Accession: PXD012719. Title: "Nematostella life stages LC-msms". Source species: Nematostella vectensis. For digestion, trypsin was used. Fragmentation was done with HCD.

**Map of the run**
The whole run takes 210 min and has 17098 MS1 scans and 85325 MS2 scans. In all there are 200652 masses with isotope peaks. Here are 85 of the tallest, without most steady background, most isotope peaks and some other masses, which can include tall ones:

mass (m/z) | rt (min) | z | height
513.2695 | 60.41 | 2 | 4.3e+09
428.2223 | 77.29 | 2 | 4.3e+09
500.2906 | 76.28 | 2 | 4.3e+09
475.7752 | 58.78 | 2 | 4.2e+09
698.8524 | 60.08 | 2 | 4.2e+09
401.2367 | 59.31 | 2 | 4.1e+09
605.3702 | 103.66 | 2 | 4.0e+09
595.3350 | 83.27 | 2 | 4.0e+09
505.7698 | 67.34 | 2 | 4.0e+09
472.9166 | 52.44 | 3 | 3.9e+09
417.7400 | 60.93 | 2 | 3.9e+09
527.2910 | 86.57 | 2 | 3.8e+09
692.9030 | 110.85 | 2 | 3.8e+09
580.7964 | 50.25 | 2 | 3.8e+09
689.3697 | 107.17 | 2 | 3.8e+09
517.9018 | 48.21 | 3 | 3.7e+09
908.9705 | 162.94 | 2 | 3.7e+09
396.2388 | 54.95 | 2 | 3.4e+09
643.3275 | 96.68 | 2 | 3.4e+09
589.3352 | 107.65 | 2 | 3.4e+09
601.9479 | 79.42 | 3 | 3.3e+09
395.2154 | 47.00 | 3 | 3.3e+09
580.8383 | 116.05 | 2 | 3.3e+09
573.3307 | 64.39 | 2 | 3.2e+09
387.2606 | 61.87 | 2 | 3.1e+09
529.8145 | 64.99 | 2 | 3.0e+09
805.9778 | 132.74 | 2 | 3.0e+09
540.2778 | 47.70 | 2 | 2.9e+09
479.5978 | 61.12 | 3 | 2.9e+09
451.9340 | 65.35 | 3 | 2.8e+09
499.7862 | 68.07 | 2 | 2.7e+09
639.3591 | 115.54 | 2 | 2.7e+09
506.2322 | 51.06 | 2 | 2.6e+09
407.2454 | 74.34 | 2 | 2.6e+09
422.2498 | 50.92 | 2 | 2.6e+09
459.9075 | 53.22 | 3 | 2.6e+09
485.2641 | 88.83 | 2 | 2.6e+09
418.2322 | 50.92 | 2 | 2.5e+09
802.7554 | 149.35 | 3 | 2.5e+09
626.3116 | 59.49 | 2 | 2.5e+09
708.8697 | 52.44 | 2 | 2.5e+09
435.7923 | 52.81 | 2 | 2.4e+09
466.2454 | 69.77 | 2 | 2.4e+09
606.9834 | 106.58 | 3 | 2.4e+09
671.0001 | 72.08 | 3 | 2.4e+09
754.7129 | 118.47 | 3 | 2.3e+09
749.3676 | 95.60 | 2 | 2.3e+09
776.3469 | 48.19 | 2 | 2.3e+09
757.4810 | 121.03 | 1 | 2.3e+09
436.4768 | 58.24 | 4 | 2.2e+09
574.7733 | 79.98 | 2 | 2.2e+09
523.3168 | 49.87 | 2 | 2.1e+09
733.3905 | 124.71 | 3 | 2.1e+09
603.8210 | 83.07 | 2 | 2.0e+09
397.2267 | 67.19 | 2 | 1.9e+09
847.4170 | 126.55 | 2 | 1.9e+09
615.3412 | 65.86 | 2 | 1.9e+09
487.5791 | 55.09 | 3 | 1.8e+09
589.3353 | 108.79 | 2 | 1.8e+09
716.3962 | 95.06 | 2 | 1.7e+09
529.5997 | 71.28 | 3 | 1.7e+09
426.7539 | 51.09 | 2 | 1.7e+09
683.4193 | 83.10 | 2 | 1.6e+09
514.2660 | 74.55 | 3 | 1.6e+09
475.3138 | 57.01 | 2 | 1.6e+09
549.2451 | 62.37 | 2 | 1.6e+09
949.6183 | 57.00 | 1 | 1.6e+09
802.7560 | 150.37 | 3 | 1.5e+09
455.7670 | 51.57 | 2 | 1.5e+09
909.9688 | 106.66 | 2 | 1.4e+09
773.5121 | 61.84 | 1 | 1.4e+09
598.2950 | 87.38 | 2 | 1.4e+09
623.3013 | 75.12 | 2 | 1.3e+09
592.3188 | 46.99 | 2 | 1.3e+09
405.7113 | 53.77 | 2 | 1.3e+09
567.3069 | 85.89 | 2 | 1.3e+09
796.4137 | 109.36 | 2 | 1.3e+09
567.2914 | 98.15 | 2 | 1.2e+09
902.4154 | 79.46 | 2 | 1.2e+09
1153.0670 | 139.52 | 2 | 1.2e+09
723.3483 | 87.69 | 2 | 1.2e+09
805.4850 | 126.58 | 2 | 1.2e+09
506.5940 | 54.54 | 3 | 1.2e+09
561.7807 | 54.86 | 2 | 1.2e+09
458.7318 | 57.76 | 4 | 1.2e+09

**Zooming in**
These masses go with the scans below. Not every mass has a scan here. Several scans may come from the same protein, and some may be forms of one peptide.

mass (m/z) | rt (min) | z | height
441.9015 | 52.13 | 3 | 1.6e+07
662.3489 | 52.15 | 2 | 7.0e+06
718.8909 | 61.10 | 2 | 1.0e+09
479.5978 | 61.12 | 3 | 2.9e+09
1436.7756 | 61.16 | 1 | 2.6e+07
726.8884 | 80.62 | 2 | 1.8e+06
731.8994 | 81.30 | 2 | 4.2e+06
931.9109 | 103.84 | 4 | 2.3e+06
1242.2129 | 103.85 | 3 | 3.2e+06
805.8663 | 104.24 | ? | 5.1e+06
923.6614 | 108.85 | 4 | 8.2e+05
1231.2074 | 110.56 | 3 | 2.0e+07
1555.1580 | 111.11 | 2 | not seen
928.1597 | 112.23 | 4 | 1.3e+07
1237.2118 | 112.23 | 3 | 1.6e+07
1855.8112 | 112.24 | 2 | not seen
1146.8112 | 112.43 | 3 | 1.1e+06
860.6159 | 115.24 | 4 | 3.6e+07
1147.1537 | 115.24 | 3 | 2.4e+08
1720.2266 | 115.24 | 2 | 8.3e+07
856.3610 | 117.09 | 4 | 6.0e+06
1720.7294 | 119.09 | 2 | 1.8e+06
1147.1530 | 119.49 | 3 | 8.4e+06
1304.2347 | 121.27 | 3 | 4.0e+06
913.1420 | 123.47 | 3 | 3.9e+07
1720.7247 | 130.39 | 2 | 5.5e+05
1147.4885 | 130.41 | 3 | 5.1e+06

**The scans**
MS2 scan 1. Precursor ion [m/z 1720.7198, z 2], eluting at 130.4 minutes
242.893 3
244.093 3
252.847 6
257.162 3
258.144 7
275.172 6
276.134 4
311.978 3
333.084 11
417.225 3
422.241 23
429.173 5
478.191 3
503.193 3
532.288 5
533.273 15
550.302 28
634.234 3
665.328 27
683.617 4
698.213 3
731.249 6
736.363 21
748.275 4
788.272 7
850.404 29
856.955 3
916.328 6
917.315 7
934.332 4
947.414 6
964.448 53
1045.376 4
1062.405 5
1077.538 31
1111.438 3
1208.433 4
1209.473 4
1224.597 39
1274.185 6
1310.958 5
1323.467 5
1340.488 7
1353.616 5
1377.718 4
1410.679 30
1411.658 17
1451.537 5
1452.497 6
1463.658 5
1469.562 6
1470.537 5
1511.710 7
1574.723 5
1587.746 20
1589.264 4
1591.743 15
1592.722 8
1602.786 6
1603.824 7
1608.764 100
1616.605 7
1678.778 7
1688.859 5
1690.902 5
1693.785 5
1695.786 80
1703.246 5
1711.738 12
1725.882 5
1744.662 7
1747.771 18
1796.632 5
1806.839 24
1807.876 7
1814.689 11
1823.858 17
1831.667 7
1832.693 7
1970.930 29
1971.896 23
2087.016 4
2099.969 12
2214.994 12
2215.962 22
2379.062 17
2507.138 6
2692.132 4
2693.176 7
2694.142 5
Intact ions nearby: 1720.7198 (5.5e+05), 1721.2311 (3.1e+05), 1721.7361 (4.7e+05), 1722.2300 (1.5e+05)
First choice: GLC(cam)GDMNGEQYDEFQSPTGEFLNNADQFQK isolated at M+1
ID confidence: 85%
Ions assigned: y2 275.172, y3 422.241, y4 550.302, y5 665.328, y6 736.363, y7 850.404, y8 964.448, y9 1077.538, y10 1224.597, y12 1410.679, y13 1511.710, y14 1608.764, y15 1695.786, y16 1823.858, y17 1970.930, y18 2099.969, y19 2214.994, b5 503.193, b6 634.234, b7 748.275, b9 934.332, b10 1062.405, b12 1340.488, b14 1616.605, b15 1744.662, b16 1831.667, y2-H2O 257.162, y2-NH3 258.144, y4-H2O 532.288, y4-NH3 533.273, y8-NH3 947.414, y14-NH3 1591.743, y15-NH3 1678.778, y16-NH3 1806.839, b7-NH3 731.249, b8-NH3 788.272, b9-H2O 916.328, b9-NH3 917.315, b10-NH3 1045.376, b11-NH3 1208.433, b12-NH3 1323.467, b13-H2O 1451.537, b13-NH3 1452.497, b16-NH3 1814.689, p-NH3++ 1711.738, internal DQ 244.093, internal FQ 276.134, internal C(cam)GD 333.084, internal NGEQ 429.173, internal GEQY 478.191

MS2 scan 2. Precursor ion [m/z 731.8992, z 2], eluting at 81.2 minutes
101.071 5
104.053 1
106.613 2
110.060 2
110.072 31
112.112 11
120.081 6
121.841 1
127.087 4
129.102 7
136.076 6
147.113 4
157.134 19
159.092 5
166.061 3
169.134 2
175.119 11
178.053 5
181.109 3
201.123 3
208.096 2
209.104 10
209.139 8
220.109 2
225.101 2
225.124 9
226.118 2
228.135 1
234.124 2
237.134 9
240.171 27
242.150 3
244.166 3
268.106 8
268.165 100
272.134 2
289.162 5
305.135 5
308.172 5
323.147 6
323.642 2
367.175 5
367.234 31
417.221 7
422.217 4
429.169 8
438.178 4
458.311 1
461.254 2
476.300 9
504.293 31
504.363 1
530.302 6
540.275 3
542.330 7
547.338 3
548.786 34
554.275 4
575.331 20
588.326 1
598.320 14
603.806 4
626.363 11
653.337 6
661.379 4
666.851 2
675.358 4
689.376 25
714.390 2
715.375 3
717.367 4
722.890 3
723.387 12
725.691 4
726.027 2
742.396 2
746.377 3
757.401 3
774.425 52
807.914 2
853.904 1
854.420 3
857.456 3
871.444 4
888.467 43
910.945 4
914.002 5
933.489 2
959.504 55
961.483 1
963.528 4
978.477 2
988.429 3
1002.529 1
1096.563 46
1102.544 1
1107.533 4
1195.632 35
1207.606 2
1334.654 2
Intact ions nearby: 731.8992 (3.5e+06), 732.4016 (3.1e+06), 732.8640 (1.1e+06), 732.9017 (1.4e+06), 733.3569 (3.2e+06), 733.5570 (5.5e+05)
First choice: (+26)-IQVHANPFLQNR
ID confidence: 70%
Ions assigned: y1 175.119, y2 289.162, y3 417.221, y4 530.302, y6 774.425, y7 888.467, y8 959.504, y9 1096.563, y9++ 548.786, y10 1195.632, y10++ 598.320, b2 268.165, b3 367.234, b4 504.293, b5 575.331, b6 689.376, b8 933.489, y2-NH3 272.134, y6-NH3 757.401, y7-NH3 871.444, y9-NH3++ 540.275, a1 112.112, a2 240.171, a4 476.300, a5 547.338, a6 661.379, p-H2O++ 722.890, p-NH3++ 723.387, internal HA-CO 181.109, internal HA 209.104, internal VH-CO 209.139, internal QV 228.135, internal VH 237.134, internal LQ 242.150, internal VHA 308.172, internal HAN 323.147, internal VHAN 422.217, Imm-Q 101.071, Imm-H 110.072, Imm-F 120.081

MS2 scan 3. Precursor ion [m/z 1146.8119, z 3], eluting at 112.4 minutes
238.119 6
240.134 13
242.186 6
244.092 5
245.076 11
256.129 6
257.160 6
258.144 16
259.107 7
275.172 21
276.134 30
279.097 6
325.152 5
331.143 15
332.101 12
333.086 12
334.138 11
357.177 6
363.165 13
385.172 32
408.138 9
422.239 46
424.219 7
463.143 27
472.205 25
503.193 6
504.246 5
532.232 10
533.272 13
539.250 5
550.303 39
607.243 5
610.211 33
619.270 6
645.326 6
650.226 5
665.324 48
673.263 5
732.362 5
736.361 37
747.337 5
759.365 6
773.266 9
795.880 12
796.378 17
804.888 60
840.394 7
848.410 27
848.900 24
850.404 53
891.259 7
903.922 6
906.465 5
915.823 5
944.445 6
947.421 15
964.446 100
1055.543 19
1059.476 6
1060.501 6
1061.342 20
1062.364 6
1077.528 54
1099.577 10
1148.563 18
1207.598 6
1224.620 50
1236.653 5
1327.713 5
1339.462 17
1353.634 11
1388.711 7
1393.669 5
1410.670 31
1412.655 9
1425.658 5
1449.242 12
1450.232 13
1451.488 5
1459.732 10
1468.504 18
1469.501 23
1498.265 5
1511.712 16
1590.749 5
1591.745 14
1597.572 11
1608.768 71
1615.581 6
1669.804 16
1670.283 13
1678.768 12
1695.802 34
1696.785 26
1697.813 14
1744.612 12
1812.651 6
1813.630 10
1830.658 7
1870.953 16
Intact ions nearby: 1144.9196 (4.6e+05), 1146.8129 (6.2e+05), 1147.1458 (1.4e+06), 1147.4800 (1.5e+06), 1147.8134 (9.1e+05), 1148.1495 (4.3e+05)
First choice: GLC(cam)GDM(ox)N(-nh3)GEQYDEFQSPTGEFLNNADQFQK
ID confidence: 50%
Next best: GLC(cam)GDM(ox)NGEQ(-nh3)YDEFQSPTGEFLNNADQFQK (15%)
Ions assigned, taking the likeliest candidate: y2 275.172, y3 422.239, y4 550.303, y5 665.324, y6 736.361, y7 850.404, y8 964.446, y9 1077.528, y10 1224.620, y11 1353.634, y12 1410.670, y13 1511.712, y14 1608.768, y14++ 804.888, y15 1695.802, y15++ 848.410, b3 331.143, b5 503.193, b6 650.226, b12 1339.462, b13 1468.504, b14 1615.581, b16 1830.658, y2-H2O 257.160, y2-NH3 258.144, y4-NH3 533.272, y8-NH3 947.421, y9-NH3 1060.501, y10-NH3 1207.598, y14-H2O 1590.749, y14-NH3 1591.745, y14-H2O++ 795.880, y14-NH3++ 796.378, y15-NH3 1678.768, y16-NH3++ 903.922, b13-NH3 1451.488, b14-H2O 1597.572, b16-H2O 1812.651, b16-NH3 1813.630, internal PTG-H2O 238.119, internal DQ 244.092, internal DE 245.076, internal PTG 256.129, internal FQ 276.134, internal YD 279.097, internal C(cam)GD 333.086, internal GEF 334.138, internal FQS 363.165, internal PTGE 385.172, internal YDE 408.138, internal EFLN 504.246, internal PTGEFL 645.326, b13 13C 1469.501

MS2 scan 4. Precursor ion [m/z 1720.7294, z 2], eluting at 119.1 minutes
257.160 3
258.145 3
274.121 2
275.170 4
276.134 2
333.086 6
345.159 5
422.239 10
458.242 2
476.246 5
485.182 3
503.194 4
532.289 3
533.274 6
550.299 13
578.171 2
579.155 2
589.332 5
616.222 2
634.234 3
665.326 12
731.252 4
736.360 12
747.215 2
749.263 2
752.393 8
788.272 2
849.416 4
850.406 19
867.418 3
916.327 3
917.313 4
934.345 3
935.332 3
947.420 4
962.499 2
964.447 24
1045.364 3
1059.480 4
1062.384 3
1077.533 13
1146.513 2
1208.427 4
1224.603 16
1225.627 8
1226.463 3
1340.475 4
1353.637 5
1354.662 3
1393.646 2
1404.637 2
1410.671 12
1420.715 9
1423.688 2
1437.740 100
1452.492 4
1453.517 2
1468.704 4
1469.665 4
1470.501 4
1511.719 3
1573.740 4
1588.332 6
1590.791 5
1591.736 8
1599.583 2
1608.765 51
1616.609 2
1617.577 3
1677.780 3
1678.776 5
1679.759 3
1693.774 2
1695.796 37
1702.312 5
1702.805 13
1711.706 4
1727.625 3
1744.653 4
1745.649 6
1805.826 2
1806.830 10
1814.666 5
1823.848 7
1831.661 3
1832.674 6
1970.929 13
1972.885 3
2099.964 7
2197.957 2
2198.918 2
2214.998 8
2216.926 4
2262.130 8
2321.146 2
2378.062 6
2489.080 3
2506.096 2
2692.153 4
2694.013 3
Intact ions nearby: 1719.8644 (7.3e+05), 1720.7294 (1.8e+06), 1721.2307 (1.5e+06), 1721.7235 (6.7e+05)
First choice: GLC(cam)GDMN(deam)GEQYDEFQSPTGEFLNNADQFQK
ID confidence: 95%
Ions assigned: y2 275.170, y3 422.239, y4 550.299, y5 665.326, y6 736.360, y7 850.406, y8 964.447, y9 1077.533, y10 1224.603, y11 1353.637, y12 1410.671, y13 1511.719, y14 1608.765, y15 1695.796, y16 1823.848, y17 1970.929, y18 2099.964, y19 2214.998, y20 2378.062, y21 2506.096, y23 2692.153, b5 503.194, b6 634.234, b7 749.263, b9 935.332, b11 1226.463, b13 1470.501, b14 1617.577, b15 1745.649, b16 1832.674, y2-H2O 257.160, y2-NH3 258.145, y4-H2O 532.289, y4-NH3 533.274, y8-NH3 947.420, y12-NH3 1393.646, y14-NH3 1591.736, y15-H2O 1677.780, y15-NH3 1678.776, y16-H2O 1805.826, y16-NH3 1806.830, y19-NH3 2197.957, y21-NH3 2489.080, b5-H2O 485.182, b6-H2O 616.222, b7-H2O 731.252, b8-H2O 788.272, b9-H2O 917.313, b10-H2O 1045.364, b11-H2O 1208.427, b13-H2O 1452.492, b14-H2O 1599.583, b15-H2O 1727.625, b16-H2O 1814.666, p-H2O++ 1711.706, internal LC(cam) 274.121, internal FQ 276.134, internal C(cam)GD 333.086

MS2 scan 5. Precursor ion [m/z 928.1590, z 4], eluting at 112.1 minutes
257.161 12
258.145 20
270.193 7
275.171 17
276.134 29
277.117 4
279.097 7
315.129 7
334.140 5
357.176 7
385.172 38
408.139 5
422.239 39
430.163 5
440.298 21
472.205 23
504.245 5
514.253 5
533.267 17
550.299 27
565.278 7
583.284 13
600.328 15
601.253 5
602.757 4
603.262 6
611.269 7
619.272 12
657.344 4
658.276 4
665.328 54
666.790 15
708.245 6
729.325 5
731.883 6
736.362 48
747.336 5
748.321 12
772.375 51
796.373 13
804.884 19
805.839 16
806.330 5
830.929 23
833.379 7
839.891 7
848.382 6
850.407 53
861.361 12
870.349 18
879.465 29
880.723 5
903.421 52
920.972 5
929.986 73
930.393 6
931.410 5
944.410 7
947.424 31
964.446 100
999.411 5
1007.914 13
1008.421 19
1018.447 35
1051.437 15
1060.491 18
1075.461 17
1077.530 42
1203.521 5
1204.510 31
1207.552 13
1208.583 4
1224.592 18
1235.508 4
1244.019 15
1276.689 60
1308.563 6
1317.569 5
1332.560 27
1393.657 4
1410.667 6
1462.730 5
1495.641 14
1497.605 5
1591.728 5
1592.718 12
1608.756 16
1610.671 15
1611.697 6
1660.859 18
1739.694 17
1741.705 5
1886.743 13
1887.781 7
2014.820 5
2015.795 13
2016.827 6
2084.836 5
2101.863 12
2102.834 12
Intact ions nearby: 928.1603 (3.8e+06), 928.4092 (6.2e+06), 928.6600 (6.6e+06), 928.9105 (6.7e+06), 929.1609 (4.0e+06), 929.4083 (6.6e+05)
Against scan 4, this peptide measures about 269.16 Da heavier. The peaks in common include scan 4's y5, y6, y7, y8, y9, y10, y12 and y14. Moved by the same mass: that scan's b7 to 1018.447 (b9 here), b9 to 1204.510 (b11 here), b11 to 1495.641 (b13 here), b13 to 1739.694 (b15 here), b14 to 1886.743 (b16 here).
First choice: LRGLC(cam)GDMN(deam)GEQYDEFQSPTGEFLNNADQFQK
ID confidence: 99%
Ions assigned: y2 275.171, y3 422.239, y4 550.299, y5 665.328, y6 736.362, y7 850.407, y8 964.446, y9 1077.530, y10 1224.592, y12 1410.667, y14 1608.756, y14++ 804.884, b2 270.193, b4 440.298, b5 600.328, b6 657.344, b7 772.375, b8 903.421, b9 1018.447, b10 1075.461, b11 1204.510, b11++ 602.757, b12 1332.560, b12++ 666.790, b13 1495.641, b13++ 748.321, b14 1610.671, b14++ 805.839, b15 1739.694, b15++ 870.349, b16 1886.743, b17 2014.820, b17++ 1007.914, b18 2101.863, b18++ 1051.437, y2-H2O 257.161, y2-NH3 258.145, y4-NH3 533.267, y7-NH3 833.379, y8-NH3 947.424, y9-NH3 1060.491, y10-NH3 1207.552, y12-NH3 1393.657, y14-NH3 1591.728, y14-NH3++ 796.373, y15-NH3++ 839.891, b12-NH3++ 658.276, b15-H2O++ 861.361, b17-NH3++ 999.411, b18-NH3 2084.836, internal FQ 276.134, internal EF 277.117, internal YD 279.097, internal GEQ 315.129, internal GEF 334.140, internal PTGE 385.172, internal YDE 408.139, internal EFLN 504.245, b11++ 13C 603.262, b17++ 13C 1008.421

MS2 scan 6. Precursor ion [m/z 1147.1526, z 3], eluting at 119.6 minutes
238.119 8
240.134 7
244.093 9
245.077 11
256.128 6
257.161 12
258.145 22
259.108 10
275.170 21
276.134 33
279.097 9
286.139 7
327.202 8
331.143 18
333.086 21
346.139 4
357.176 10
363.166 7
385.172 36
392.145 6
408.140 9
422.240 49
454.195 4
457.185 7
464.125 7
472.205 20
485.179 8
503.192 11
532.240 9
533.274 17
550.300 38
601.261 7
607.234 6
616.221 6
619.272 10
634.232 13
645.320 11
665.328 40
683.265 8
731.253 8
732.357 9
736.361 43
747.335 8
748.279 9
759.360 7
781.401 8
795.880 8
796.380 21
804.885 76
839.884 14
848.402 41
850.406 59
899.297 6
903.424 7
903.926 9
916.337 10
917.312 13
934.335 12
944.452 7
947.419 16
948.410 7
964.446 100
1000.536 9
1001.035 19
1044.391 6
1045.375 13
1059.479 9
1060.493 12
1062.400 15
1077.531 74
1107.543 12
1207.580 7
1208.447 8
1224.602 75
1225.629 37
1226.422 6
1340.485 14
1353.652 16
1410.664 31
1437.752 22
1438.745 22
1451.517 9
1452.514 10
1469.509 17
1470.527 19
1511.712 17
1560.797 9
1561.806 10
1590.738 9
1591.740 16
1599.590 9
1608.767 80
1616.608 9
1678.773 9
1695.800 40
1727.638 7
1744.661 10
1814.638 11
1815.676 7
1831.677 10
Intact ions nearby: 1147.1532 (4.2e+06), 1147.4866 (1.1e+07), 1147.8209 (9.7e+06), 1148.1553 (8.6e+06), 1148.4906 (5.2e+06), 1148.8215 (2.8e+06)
Relative to scan 4, this peptide measures about 1.01 Da lighter. Recurring here: scan 4's y8, y9, y10, y11, y12, y13, y14 and y15. Moved by the same mass: scan 4's b9 to 934.335, b15 to 1744.661, b16 to 1831.677.
First choice: GLC(cam)GDMNGEQYDEFQSPTGEFLNNADQFQK
ID confidence: 99%
Ions assigned: y2 275.170, y3 422.240, y4 550.300, y5 665.328, y6 736.361, y7 850.406, y8 964.446, y9 1077.531, y10 1224.602, y11 1353.652, y12 1410.664, y13 1511.712, y14 1608.767, y14++ 804.885, y15 1695.800, y15++ 848.402, b3 331.143, b5 503.192, b6 634.232, b7 748.279, b9 934.335, b10 1062.400, b12 1340.485, b14 1616.608, b15 1744.661, b16 1831.677, y2-H2O 257.161, y2-NH3 258.145, y4-NH3 533.274, y8-NH3 947.419, y9-NH3 1060.493, y10-NH3 1207.580, y14-H2O 1590.738, y14-NH3 1591.740, y14-H2O++ 795.880, y14-NH3++ 796.380, y15-NH3 1678.773, y15-NH3++ 839.884, y16-H2O++ 903.424, y16-NH3++ 903.926, b5-H2O 485.179, b6-H2O 616.221, b7-NH3 731.253, b9-H2O 916.337, b9-NH3 917.312, b10-H2O 1044.391, b10-NH3 1045.375, b11-NH3 1208.447, b13-H2O 1451.517, b13-NH3 1452.514, b14-NH3 1599.590, b15-NH3 1727.638, internal PTG-H2O 238.119, internal DQ 244.093, internal DE 245.077, internal PTG 256.128, internal FQ 276.134, internal YD 279.097, internal SPT 286.139, internal C(cam)GD 333.086, internal FQS 363.166, internal PTGE 385.172, internal DEF 392.145, internal YDE 408.140, internal C(cam)GDM 464.125, internal PTGEF 532.240, internal PTGEFL 645.320

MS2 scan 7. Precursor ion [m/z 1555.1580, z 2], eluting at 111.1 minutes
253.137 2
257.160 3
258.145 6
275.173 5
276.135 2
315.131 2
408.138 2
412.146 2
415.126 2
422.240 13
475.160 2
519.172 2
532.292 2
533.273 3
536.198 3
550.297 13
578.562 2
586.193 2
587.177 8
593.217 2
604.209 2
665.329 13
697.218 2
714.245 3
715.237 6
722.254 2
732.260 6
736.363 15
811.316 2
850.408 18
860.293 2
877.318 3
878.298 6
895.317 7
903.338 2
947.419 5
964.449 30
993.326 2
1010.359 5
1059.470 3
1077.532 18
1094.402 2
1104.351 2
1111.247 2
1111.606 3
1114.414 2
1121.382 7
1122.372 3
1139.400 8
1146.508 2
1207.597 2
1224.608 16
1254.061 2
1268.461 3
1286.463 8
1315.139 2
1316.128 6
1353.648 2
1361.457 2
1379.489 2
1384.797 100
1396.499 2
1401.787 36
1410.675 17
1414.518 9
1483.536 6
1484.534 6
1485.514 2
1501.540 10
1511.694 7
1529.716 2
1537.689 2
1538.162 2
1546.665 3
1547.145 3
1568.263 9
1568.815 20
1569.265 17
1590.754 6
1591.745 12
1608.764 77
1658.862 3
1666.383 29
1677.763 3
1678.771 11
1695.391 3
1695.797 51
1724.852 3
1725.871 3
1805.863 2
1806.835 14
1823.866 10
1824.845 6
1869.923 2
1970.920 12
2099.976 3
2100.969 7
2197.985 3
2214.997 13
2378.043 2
Relative to scan 6, this peptide measures about 330.13 Da lighter. Recurring here: scan 6's y8, y9, y10, y11, y12, y13, y14 and y15. Moved by the same mass: scan 6's b9 to 604.209 (b6 here), b10 to 732.260 (b7 here), b12 to 1010.359 (b9 here), b14 to 1286.463 (b11 here), b15 to 1414.518 (b12 here).
First choice: GDMNGEQYDEFQSPTGEFLNNADQFQK
ID confidence: 99%
Ions assigned: y2 275.173, y3 422.240, y4 550.297, y5 665.329, y6 736.363, y7 850.408, y8 964.449, y9 1077.532, y10 1224.608, y11 1353.648, y12 1410.675, y13 1511.694, y14 1608.764, y15 1695.797, y16 1823.866, y17 1970.920, y18 2099.976, y19 2214.997, y20 2378.043, b5 475.160, b6 604.209, b7 732.260, b8 895.317, b9 1010.359, b10 1139.400, b11 1286.463, b12 1414.518, b13 1501.540, y2-H2O 257.160, y2-NH3 258.145, y4-H2O 532.292, y4-NH3 533.273, y8-NH3 947.419, y10-NH3 1207.597, y14-H2O 1590.754, y14-NH3 1591.745, y15-H2O 1677.763, y15-NH3 1678.771, y16-H2O 1805.863, y16-NH3 1806.835, y19-NH3 2197.985, b6-H2O 586.193, b6-NH3 587.177, b7-H2O 714.245, b7-NH3 715.237, b8-H2O 877.318, b8-NH3 878.298, b9-NH3 993.326, b10-H2O 1121.382, b10-NH3 1122.372, b11-H2O 1268.461, b12-H2O 1396.499, b13-H2O 1483.536, b13-NH3 1484.534, p-NH3++ 1546.665, internal FQ 276.135, internal GEQ 315.131, internal YDE 408.138, internal EQYD 536.198, y18 13C 2100.969

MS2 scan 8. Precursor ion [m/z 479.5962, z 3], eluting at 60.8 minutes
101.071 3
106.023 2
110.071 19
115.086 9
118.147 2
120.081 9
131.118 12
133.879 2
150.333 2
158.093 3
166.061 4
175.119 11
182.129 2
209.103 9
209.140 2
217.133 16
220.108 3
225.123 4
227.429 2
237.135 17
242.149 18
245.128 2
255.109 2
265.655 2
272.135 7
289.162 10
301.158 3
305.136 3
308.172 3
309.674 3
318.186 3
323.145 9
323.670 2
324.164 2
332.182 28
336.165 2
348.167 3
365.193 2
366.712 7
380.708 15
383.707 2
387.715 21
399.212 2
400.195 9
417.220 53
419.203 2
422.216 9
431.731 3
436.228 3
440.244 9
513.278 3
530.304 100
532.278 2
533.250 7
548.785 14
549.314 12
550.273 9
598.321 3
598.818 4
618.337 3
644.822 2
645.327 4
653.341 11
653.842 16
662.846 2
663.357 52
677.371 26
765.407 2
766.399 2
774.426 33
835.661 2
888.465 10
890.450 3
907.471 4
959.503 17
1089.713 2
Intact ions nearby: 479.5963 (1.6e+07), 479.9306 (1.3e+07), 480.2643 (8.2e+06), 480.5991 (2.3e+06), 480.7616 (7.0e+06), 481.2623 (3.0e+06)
First choice: IQVHANPFLQNR
ID confidence: 99%
Ions assigned: y1 175.119, y2 289.162, y3 417.220, y4 530.304, y4++ 265.655, y5 677.371, y6 774.426, y6++ 387.715, y7 888.465, y8 959.503, y9++ 548.785, y10++ 598.321, b2 242.149, b5 549.314, b6 663.357, b6++ 332.182, b7++ 380.708, b8 907.471, y1-NH3 158.093, y2-NH3 272.135, y3-H2O 399.212, y3-NH3 400.195, y4-NH3 513.278, y7-NH3++ 436.228, b2-NH3 225.123, b6-NH3++ 323.670, b8-NH3 890.450, internal HA 209.103, internal VH-CO 209.140, internal PF-CO 217.133, internal VH 237.135, internal PF 245.128, internal VHA 308.172, internal HAN 323.145, internal QVH 365.193, internal VHAN 422.216, Imm-Q 101.071, Imm-H 110.071, Imm-F 120.081, y10++ 13C 598.818

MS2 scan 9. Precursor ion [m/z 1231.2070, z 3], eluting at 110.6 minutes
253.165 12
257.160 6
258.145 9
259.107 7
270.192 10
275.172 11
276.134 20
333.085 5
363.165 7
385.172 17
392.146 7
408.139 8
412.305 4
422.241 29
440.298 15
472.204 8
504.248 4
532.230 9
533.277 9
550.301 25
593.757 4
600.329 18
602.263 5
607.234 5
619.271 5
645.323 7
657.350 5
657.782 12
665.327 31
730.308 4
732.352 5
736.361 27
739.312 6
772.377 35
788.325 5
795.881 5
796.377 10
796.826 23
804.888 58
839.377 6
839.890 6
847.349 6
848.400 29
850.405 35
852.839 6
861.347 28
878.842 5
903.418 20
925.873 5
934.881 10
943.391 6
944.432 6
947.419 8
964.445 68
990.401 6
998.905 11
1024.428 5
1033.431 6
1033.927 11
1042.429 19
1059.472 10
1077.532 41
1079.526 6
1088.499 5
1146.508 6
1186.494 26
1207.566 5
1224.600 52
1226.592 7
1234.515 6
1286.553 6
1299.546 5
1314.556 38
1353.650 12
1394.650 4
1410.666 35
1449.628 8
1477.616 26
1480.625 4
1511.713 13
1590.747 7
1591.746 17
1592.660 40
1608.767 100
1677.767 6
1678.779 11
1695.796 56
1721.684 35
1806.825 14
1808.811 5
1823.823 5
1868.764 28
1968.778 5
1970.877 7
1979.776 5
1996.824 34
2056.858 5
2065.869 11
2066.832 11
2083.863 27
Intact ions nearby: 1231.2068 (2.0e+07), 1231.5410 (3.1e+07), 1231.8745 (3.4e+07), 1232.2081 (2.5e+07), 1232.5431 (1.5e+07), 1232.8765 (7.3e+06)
First choice: none found

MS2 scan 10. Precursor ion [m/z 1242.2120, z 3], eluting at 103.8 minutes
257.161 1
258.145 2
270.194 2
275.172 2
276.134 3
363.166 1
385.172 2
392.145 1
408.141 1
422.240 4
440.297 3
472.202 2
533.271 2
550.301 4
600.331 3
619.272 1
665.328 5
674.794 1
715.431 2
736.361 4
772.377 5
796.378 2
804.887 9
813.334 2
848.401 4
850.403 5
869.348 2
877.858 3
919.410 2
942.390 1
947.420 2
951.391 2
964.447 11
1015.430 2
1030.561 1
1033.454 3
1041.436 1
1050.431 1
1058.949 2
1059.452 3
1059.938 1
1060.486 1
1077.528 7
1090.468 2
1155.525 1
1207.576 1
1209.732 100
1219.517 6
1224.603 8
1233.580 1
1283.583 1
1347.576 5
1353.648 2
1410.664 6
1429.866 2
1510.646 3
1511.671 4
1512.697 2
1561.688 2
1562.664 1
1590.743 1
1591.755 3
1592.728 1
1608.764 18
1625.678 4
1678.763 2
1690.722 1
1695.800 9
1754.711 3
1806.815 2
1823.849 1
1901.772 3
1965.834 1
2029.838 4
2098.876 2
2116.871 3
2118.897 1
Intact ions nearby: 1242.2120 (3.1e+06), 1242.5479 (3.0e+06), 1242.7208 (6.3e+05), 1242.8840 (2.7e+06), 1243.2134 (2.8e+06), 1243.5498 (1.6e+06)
Relative to scan 5, this peptide measures about 15.01 Da heavier. The peaks in common include scan 5's y6, y7, y8, y9, y10, y12, y14 and y14++. Shifted by that mass: scan 5's b9 to 1033.454, b10 to 1090.468, b11 to 1219.517, b12 to 1347.576, b13 to 1510.646.
First choice: LRGLC(cam)GDM(ox)NGEQYDEFQSPTGEFLNNADQFQK
ID confidence: 99%
Ions assigned: y2 275.172, y3 422.240, y4 550.301, y5 665.328, y6 736.361, y7 850.403, y8 964.447, y9 1077.528, y10 1224.603, y11 1353.648, y12 1410.664, y14 1608.764, y14++ 804.887, y15 1695.800, y15++ 848.401, y16 1823.849, b2 270.194, b4 440.297, b5 600.331, b7 772.377, b8 919.410, b9 1033.454, b10 1090.468, b11 1219.517, b12 1347.576, b13 1510.646, b14 1625.678, b14++ 813.334, b15 1754.711, b15++ 877.858, b16 1901.772, b16++ 951.391, b17 2029.838, b17++ 1015.430, b18 2116.871, b18++ 1058.949, y2-H2O 257.161, y2-NH3 258.145, y4-NH3 533.271, y8-NH3 947.420, y10-NH3 1207.576, y14-H2O 1590.743, y14-NH3 1591.755, y14-NH3++ 796.378, y15-NH3 1678.763, y16-NH3 1806.815, y29-H2O++ 1690.722, b11-CH4SO 1155.525, b12-CH4SO 1283.583, b15-NH3++ 869.348, b16-H2O++ 942.390, b17-CH4SO 1965.834, b18-H2O 2098.876, b18-NH3++ 1050.431, internal FQ 276.134, internal FQS 363.166, internal PTGE 385.172, internal DEF 392.145, internal YDE 408.141, b18++ 13C 1059.452

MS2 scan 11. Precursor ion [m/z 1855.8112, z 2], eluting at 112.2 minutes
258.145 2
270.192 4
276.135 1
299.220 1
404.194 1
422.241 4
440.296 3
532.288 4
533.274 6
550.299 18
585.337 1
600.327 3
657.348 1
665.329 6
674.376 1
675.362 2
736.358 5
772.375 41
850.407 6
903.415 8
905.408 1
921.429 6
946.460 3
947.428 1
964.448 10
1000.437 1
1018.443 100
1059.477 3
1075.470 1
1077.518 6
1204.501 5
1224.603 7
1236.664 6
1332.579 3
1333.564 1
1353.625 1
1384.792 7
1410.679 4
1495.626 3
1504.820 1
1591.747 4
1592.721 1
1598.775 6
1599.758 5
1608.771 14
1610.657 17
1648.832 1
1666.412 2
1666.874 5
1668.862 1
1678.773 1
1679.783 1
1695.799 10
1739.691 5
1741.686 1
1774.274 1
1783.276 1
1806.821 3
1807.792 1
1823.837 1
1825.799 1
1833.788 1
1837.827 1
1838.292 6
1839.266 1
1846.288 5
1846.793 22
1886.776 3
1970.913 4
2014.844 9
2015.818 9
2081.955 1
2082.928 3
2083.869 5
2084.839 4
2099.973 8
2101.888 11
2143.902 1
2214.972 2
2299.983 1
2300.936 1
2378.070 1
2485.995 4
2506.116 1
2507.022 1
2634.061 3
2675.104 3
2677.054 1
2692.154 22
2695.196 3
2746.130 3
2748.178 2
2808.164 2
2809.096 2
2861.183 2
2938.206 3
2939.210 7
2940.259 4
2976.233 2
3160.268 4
First choice: LRGLC(cam)GDMN(deam)GEQYDEFQSPTGEFLNNADQFQK isolated at M+1
ID confidence: 90%
Ions assigned: y3 422.241, y4 550.299, y5 665.329, y6 736.358, y7 850.407, y8 964.448, y9 1077.518, y10 1224.603, y11 1353.625, y12 1410.679, y14 1608.771, y15 1695.799, y16 1823.837, y17 1970.913, y18 2099.973, y19 2214.972, y20 2378.070, y21 2506.116, y23 2692.154, y25 2938.206, b2 270.192, b4 440.296, b5 600.327, b6 657.348, b7 772.375, b8 903.415, b9 1018.443, b10 1075.470, b11 1204.501, b12 1332.579, b13 1495.626, b14 1610.657, b15 1739.691, b16 1886.776, b17 2014.844, b18 2101.888, b20 2299.983, b22 2485.995, b24 2746.130, b28 3160.268, y2-NH3 258.145, y4-H2O 532.288, y4-NH3 533.274, y8-NH3 947.428, y14-NH3 1591.747, y15-NH3 1678.773, y16-NH3 1806.821, y18-H2O 2081.955, y18-NH3 2082.928, y23-NH3 2675.104, b9-H2O 1000.437, b18-H2O 2083.869, b18-NH3 2084.839, a3 299.220, p-H2O++ 1846.288, p-NH3++ 1846.793, internal FQ 276.135, internal QFQ 404.194, y15-NH3 13C 1679.783, y25 13C 2939.210

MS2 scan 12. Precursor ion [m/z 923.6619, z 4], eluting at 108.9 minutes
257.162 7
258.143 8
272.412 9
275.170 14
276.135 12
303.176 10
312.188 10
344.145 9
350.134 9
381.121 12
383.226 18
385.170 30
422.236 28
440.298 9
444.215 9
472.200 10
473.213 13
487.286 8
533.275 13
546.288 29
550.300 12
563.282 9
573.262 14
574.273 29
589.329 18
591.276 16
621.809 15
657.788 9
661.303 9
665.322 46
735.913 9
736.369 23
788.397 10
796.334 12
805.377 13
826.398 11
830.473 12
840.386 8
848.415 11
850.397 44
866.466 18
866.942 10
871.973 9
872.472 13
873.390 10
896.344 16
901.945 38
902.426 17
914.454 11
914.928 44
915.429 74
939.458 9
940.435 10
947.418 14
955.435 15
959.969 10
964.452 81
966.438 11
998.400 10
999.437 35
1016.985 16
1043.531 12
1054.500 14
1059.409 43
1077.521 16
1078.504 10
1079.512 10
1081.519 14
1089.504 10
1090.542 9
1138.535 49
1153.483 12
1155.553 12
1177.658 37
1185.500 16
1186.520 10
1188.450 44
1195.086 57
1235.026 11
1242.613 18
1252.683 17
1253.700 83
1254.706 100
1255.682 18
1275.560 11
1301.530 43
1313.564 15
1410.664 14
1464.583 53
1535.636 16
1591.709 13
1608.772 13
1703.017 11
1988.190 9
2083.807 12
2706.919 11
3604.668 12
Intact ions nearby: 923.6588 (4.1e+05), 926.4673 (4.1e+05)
First choice: LRGLC(cam)GDMN(-nh3)GEQYDEFQSPTGEFLNNADQFQK
ID confidence: 25%
Next best: LRGLC(cam)GDMNGEQ(-nh3)YDEFQSPTGEFLNNADQFQK (10%)
Ions assigned, taking the likeliest candidate: y2 275.170, y3 422.236, y4 550.300, y5 665.322, y6 736.369, y7 850.397, y8 964.452, y9 1077.521, y12 1410.664, y14 1608.772, y15++ 848.415, b4 440.298, b11 1186.520, b12++ 657.788, b18 2083.807, y2-H2O 257.162, y2-NH3 258.143, y4-NH3 533.275, y8-NH3 947.418, y14-NH3 1591.709, internal PTGE 385.170

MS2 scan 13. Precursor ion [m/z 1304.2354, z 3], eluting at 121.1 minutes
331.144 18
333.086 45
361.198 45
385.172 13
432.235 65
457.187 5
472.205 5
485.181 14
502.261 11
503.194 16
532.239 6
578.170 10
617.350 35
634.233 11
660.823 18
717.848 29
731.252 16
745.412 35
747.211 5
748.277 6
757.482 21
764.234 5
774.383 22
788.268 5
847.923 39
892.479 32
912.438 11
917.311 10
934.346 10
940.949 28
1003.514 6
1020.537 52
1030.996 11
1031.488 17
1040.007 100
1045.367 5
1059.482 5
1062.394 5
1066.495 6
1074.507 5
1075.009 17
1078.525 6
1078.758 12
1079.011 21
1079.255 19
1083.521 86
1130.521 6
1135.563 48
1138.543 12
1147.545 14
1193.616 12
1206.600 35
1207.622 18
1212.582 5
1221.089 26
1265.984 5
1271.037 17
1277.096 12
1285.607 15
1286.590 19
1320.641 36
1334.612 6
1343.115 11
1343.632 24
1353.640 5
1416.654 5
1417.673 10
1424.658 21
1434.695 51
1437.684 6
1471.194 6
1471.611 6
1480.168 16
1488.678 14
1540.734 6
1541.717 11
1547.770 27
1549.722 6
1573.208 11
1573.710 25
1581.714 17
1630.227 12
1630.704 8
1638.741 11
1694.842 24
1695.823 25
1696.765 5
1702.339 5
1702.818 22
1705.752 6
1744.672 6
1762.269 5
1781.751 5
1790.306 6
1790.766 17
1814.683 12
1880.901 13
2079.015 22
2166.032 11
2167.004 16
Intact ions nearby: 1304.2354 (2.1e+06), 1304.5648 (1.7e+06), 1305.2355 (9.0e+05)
First choice: GLC(cam)GDMNGEQYDEFQSPTGEFLNNADQFQK(cm)AWR
ID confidence: 35%
Ions assigned: y2 361.198, y3 432.235, y13 1695.823, y18 2167.004, y22++ 1343.632, y29++ 1762.269, y30++ 1790.766, b3 331.144, b5 503.194, b6 634.233, b7 748.277, b9 934.346, b10 1062.394, b15 1744.672, y11-H2O 1417.673, y17-H2O++ 1031.488, y18-H2O++ 1075.009, y20-H2O++ 1212.582, y21-H2O++ 1277.096, y22-H2O++ 1334.612, y23-NH3++ 1416.654, y24-H2O++ 1480.168, y26-H2O++ 1573.208, y26-NH3++ 1573.710, y27-H2O++ 1630.227, y27-NH3++ 1630.704, y30-H2O++ 1781.751, b5-H2O 485.181, b7-NH3 731.252, b8-NH3 788.268, b9-NH3 917.311, b10-NH3 1045.367, b16-NH3 1814.683, internal C(cam)GD 333.086, internal PTGE 385.172, internal PTGEF 532.239

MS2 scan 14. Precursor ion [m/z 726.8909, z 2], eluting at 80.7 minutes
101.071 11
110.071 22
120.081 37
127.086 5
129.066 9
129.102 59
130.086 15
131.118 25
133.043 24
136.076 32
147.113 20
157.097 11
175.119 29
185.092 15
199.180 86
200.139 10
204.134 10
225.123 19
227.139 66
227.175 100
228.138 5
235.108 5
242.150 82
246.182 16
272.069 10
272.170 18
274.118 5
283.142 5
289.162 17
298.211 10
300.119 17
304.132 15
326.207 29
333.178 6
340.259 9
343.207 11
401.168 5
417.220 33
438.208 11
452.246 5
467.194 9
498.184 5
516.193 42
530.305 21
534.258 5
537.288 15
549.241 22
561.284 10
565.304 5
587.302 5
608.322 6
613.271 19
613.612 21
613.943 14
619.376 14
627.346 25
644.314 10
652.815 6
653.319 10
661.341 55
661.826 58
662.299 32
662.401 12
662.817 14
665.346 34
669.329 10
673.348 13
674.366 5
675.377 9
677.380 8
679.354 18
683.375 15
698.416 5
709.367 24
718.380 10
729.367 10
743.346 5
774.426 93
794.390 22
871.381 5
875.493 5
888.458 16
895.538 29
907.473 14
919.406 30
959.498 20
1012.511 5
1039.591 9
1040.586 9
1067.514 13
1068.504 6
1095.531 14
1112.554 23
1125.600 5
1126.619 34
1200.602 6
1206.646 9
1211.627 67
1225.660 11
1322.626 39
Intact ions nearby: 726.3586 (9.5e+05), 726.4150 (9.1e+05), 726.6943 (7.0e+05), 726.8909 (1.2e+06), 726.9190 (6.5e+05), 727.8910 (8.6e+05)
Against scan 8, this peptide measures about 16.00 Da heavier. Shared peaks include that scan's y1, y2, y3, y4, y5, y6, y7 and y8. Moved by the same mass: scan 8's b5 to 565.304, b6 to 679.354.
First choice: IQVH(ox)ANPFLQNR
ID confidence: 90%
Ions assigned: y1 175.119, y2 289.162, y3 417.220, y4 530.305, y5 677.380, y6 774.426, y7 888.458, y8 959.498, y9 1112.554, y10 1211.627, b2 242.150, b5 565.304, b6 679.354, y9-NH3 1095.531, y11-NH3++ 661.826, b2-NH3 225.123, b6-H2O 661.341, p-NH3++ 718.380, internal ANP 283.142, internal VH(ox)AN 438.208, Imm-Q 101.071, Imm-H 110.071, Imm-F 120.081

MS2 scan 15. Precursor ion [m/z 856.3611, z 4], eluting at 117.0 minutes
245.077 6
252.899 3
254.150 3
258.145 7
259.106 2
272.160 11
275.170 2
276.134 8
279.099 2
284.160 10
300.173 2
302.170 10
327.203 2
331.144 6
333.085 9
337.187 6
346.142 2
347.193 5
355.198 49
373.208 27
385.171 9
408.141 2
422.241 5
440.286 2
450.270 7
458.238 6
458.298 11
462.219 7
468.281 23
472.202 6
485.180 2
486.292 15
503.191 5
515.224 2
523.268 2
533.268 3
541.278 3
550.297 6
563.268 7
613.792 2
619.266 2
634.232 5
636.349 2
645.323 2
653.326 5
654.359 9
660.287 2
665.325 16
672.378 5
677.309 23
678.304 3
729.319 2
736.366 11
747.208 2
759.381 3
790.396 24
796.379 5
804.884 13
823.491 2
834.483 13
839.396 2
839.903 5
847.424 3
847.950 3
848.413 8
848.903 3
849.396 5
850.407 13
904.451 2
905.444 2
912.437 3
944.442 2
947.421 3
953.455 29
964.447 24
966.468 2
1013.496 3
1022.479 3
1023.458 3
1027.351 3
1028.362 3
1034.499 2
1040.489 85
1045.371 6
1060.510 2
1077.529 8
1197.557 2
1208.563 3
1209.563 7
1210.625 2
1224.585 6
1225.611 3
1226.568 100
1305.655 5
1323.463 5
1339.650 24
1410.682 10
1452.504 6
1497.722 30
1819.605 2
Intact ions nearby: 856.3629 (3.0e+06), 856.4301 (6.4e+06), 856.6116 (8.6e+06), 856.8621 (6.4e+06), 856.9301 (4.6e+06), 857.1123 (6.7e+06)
Against scan 6, the neutral mass is about 17.02 Da lighter. Recurring here: scan 6's y6, y7, y8, y9, y10, y12, y14++ and y15++. Moved by the same mass: that scan's b10 to 1045.371, b12 to 1323.463.
First choice: GLC(cam)GDMN(-nh3)GEQYDEFQSPTGEFLNNADQFQK
ID confidence: 55%
Next best: GLC(cam)GDMNGEQ(-nh3)YDEFQSPTGEFLNNADQFQK (20%)
Ions assigned, taking the likeliest candidate: y2 275.170, y3 422.241, y4 550.297, y5 665.325, y6 736.366, y7 850.407, y8 964.447, y9 1077.529, y10 1224.585, y12 1410.682, y14++ 804.884, y15++ 848.413, y16++ 912.437, b3 331.144, b5 503.191, b6 634.232, b10 1045.371, b12 1323.463, b13 1452.504, y2-NH3 258.145, y4-NH3 533.268, y8-NH3 947.421, y9-NH3 1060.510, y14-NH3++ 796.379, y15-H2O++ 839.396, b5-H2O 485.180, b10-H2O 1027.351, internal C(cam)GD 333.085, internal PTGE 385.171, internal YDE 408.141, internal PTGEFL 645.323, b10-H2O 13C 1028.362

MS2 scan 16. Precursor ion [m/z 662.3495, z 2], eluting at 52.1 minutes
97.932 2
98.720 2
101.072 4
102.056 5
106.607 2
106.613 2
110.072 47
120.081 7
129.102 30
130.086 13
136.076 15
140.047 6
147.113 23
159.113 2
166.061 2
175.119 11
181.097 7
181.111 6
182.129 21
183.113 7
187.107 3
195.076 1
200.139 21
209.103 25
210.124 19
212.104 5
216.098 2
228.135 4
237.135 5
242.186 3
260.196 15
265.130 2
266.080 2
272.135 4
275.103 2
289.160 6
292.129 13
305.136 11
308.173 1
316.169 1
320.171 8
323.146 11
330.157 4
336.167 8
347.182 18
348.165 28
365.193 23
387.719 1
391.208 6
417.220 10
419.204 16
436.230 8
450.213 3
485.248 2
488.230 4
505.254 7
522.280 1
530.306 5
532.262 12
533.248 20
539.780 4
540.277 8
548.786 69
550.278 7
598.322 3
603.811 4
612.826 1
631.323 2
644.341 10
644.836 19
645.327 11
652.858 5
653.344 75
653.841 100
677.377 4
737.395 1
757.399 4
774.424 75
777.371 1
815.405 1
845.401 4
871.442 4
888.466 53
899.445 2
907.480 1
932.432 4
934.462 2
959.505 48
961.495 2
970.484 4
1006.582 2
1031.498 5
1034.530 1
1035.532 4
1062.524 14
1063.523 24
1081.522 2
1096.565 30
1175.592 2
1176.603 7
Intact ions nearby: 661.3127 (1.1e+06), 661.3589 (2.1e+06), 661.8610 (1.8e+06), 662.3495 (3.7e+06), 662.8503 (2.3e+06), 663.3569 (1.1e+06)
Relative to scan 8, the neutral mass is about 113.08 Da lighter. The peaks in common include scan 8's y4, y5, y6, y6++, y7, y8, y9++ and y10++. Shifted by that mass: that scan's b5 to 436.230 (b4 here), b6 to 550.278 (b5 here).
First choice: QVHANPFLQNR
ID confidence: 99%
Ions assigned: y1 175.119, y2 289.160, y3 417.220, y4 530.306, y5 677.377, y6 774.424, y6++ 387.719, y7 888.466, y8 959.505, y9 1096.565, y9++ 548.786, y10++ 598.322, b2 228.135, b3 365.193, b4 436.230, b5 550.278, b8 907.480, b9 1035.532, y2-NH3 272.135, y6-NH3 757.399, y7-NH3 871.442, y9-NH3++ 540.277, b2-H2O 210.124, b3-H2O 347.182, b3-NH3 348.165, b4-NH3 419.204, b5-H2O 532.262, b5-NH3 533.248, b7-NH3 777.371, a1 101.072, a2 200.139, a5 522.280, p-H2O++ 653.344, p-NH3++ 653.841, internal HA 209.103, internal NP 212.104, internal VH 237.135, internal VHA 308.173, internal HAN 323.146, Imm-H 110.072, Imm-F 120.081

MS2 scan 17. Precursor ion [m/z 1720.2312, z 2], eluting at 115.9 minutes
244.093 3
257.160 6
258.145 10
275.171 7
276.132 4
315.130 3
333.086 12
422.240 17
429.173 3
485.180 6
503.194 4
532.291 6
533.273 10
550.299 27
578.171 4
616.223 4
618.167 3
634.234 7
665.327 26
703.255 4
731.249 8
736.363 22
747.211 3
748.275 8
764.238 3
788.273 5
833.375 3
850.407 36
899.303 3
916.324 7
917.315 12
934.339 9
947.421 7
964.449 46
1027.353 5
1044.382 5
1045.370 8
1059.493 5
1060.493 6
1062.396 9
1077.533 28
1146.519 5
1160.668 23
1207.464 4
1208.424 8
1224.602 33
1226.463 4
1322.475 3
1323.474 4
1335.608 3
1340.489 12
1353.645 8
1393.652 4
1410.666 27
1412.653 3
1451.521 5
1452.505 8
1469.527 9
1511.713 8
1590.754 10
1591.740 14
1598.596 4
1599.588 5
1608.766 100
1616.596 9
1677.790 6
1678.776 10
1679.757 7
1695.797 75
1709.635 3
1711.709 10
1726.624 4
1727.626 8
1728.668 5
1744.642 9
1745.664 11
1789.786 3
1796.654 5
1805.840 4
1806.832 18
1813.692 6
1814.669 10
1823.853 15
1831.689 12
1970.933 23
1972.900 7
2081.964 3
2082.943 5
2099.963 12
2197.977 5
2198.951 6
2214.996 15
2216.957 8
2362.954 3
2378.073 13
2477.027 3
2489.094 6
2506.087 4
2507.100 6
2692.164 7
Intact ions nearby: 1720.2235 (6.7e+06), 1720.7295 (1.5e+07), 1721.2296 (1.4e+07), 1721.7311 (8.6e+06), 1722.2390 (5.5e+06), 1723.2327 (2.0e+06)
The same neutral mass as scan 6, in a different charge state, but 4 min earlier. Shared peaks include that scan's y8, y9, y10, y11, y12, y13, y14 and y15.
First choice: GLC(cam)GDMNGEQYDEFQSPTGEFLNNADQFQK
ID confidence: 99%
Ions assigned: y2 275.171, y3 422.240, y4 550.299, y5 665.327, y6 736.363, y7 850.407, y8 964.449, y9 1077.533, y10 1224.602, y11 1353.645, y12 1410.666, y13 1511.713, y14 1608.766, y15 1695.797, y16 1823.853, y17 1970.933, y18 2099.963, y19 2214.996, y20 2378.073, y23 2692.164, b5 503.194, b6 634.234, b7 748.275, b9 934.339, b10 1062.396, b12 1340.489, b13 1469.527, b14 1616.596, b16 1831.689, y2-H2O 257.160, y2-NH3 258.145, y4-H2O 532.291, y4-NH3 533.273, y7-NH3 833.375, y8-NH3 947.421, y14-H2O 1590.754, y14-NH3 1591.740, y15-H2O 1677.790, y15-NH3 1678.776, y16-H2O 1805.840, y16-NH3 1806.832, y18-H2O 2081.964, y18-NH3 2082.943, y19-NH3 2197.977, y21-NH3 2489.094, b5-H2O 485.180, b6-H2O 616.223, b7-NH3 731.249, b8-NH3 788.273, b9-H2O 916.324, b9-NH3 917.315, b10-H2O 1044.382, b10-NH3 1045.370, b11-NH3 1208.424, b12-H2O 1322.475, b12-NH3 1323.474, b13-H2O 1451.521, b13-NH3 1452.505, b14-H2O 1598.596, b15-NH3 1727.626, b16-H2O 1813.692, b16-NH3 1814.669, p-NH3++ 1711.709, internal DQ 244.093, internal FQ 276.132, internal GEQ 315.130, internal C(cam)GD 333.086, internal NGEQ 429.173, b14-H2O 13C 1599.588

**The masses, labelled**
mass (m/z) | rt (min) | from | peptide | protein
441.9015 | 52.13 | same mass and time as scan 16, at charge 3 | QVHANPFLQNR | Vitellogenin (A7S177)
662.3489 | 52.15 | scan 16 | QVHANPFLQNR | Vitellogenin (A7S177)
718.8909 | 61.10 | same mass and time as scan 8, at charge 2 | IQVHANPFLQNR | Vitellogenin (A7S177)
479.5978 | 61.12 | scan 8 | IQVHANPFLQNR | Vitellogenin (A7S177)
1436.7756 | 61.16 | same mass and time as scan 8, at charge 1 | IQVHANPFLQNR | Vitellogenin (A7S177)
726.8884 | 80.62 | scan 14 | IQVH(ox)ANPFLQNR | Vitellogenin (A7S177)
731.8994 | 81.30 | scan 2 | (+26)-IQVHANPFLQNR (uncertain) | Vitellogenin (A7S177), if the peptide is right
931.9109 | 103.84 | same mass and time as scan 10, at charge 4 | LRGLC(cam)GDM(ox)NGEQYDEFQSPTGEFLNNADQFQK | Vitellogenin (A7S177)
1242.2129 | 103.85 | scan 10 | LRGLC(cam)GDM(ox)NGEQYDEFQSPTGEFLNNADQFQK | Vitellogenin (A7S177)
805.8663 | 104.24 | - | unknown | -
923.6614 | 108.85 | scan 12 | LRGLC(cam)GDMN(-nh3)GEQYDEFQSPTGEFLNNADQFQK (only a guess) | Vitellogenin (A7S177), if the peptide is right
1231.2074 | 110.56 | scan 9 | unknown | -
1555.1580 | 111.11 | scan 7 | GDMNGEQYDEFQSPTGEFLNNADQFQK | Vitellogenin (A7S177)
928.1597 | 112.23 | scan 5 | LRGLC(cam)GDMN(deam)GEQYDEFQSPTGEFLNNADQFQK | Vitellogenin (A7S177)
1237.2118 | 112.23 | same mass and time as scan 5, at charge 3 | LRGLC(cam)GDMN(deam)GEQYDEFQSPTGEFLNNADQFQK | Vitellogenin (A7S177)
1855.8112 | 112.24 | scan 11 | LRGLC(cam)GDMN(deam)GEQYDEFQSPTGEFLNNADQFQK isolated at M+1 | Vitellogenin (A7S177)
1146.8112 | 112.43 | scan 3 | GLC(cam)GDM(ox)N(-nh3)GEQYDEFQSPTGEFLNNADQFQK (uncertain) | Vitellogenin (A7S177), if the peptide is right
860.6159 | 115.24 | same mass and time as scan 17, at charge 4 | GLC(cam)GDMNGEQYDEFQSPTGEFLNNADQFQK | Vitellogenin (A7S177)
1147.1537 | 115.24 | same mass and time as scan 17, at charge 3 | GLC(cam)GDMNGEQYDEFQSPTGEFLNNADQFQK | Vitellogenin (A7S177)
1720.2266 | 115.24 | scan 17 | GLC(cam)GDMNGEQYDEFQSPTGEFLNNADQFQK | Vitellogenin (A7S177)
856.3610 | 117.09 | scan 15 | GLC(cam)GDMN(-nh3)GEQYDEFQSPTGEFLNNADQFQK (uncertain) | Vitellogenin (A7S177), if the peptide is right
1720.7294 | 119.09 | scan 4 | GLC(cam)GDMN(deam)GEQYDEFQSPTGEFLNNADQFQK | Vitellogenin (A7S177)
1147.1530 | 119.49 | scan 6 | GLC(cam)GDMNGEQYDEFQSPTGEFLNNADQFQK | Vitellogenin (A7S177)
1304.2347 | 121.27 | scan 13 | GLC(cam)GDMNGEQYDEFQSPTGEFLNNADQFQK(cm)AWR (only a guess) | Vitellogenin (A7S177), if the peptide is right
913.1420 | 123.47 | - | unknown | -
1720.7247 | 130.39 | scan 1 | GLC(cam)GDMNGEQYDEFQSPTGEFLNNADQFQK isolated at M+1 | Vitellogenin (A7S177)
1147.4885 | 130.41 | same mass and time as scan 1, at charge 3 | GLC(cam)GDMNGEQYDEFQSPTGEFLNNADQFQK isolated at M+1 | Vitellogenin (A7S177)

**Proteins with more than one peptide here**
- Scans 1, 4, 5, 6, 7, 8, 10, 11, 14, 16 and 17: 5 peptides of Vitellogenin (NEMVEDRAFT_v1g205229, A7S177). These scans cover residues 1439-1482 of its 1488 residues. Scans 2, 3, 12, 13 and 15 may belong here too.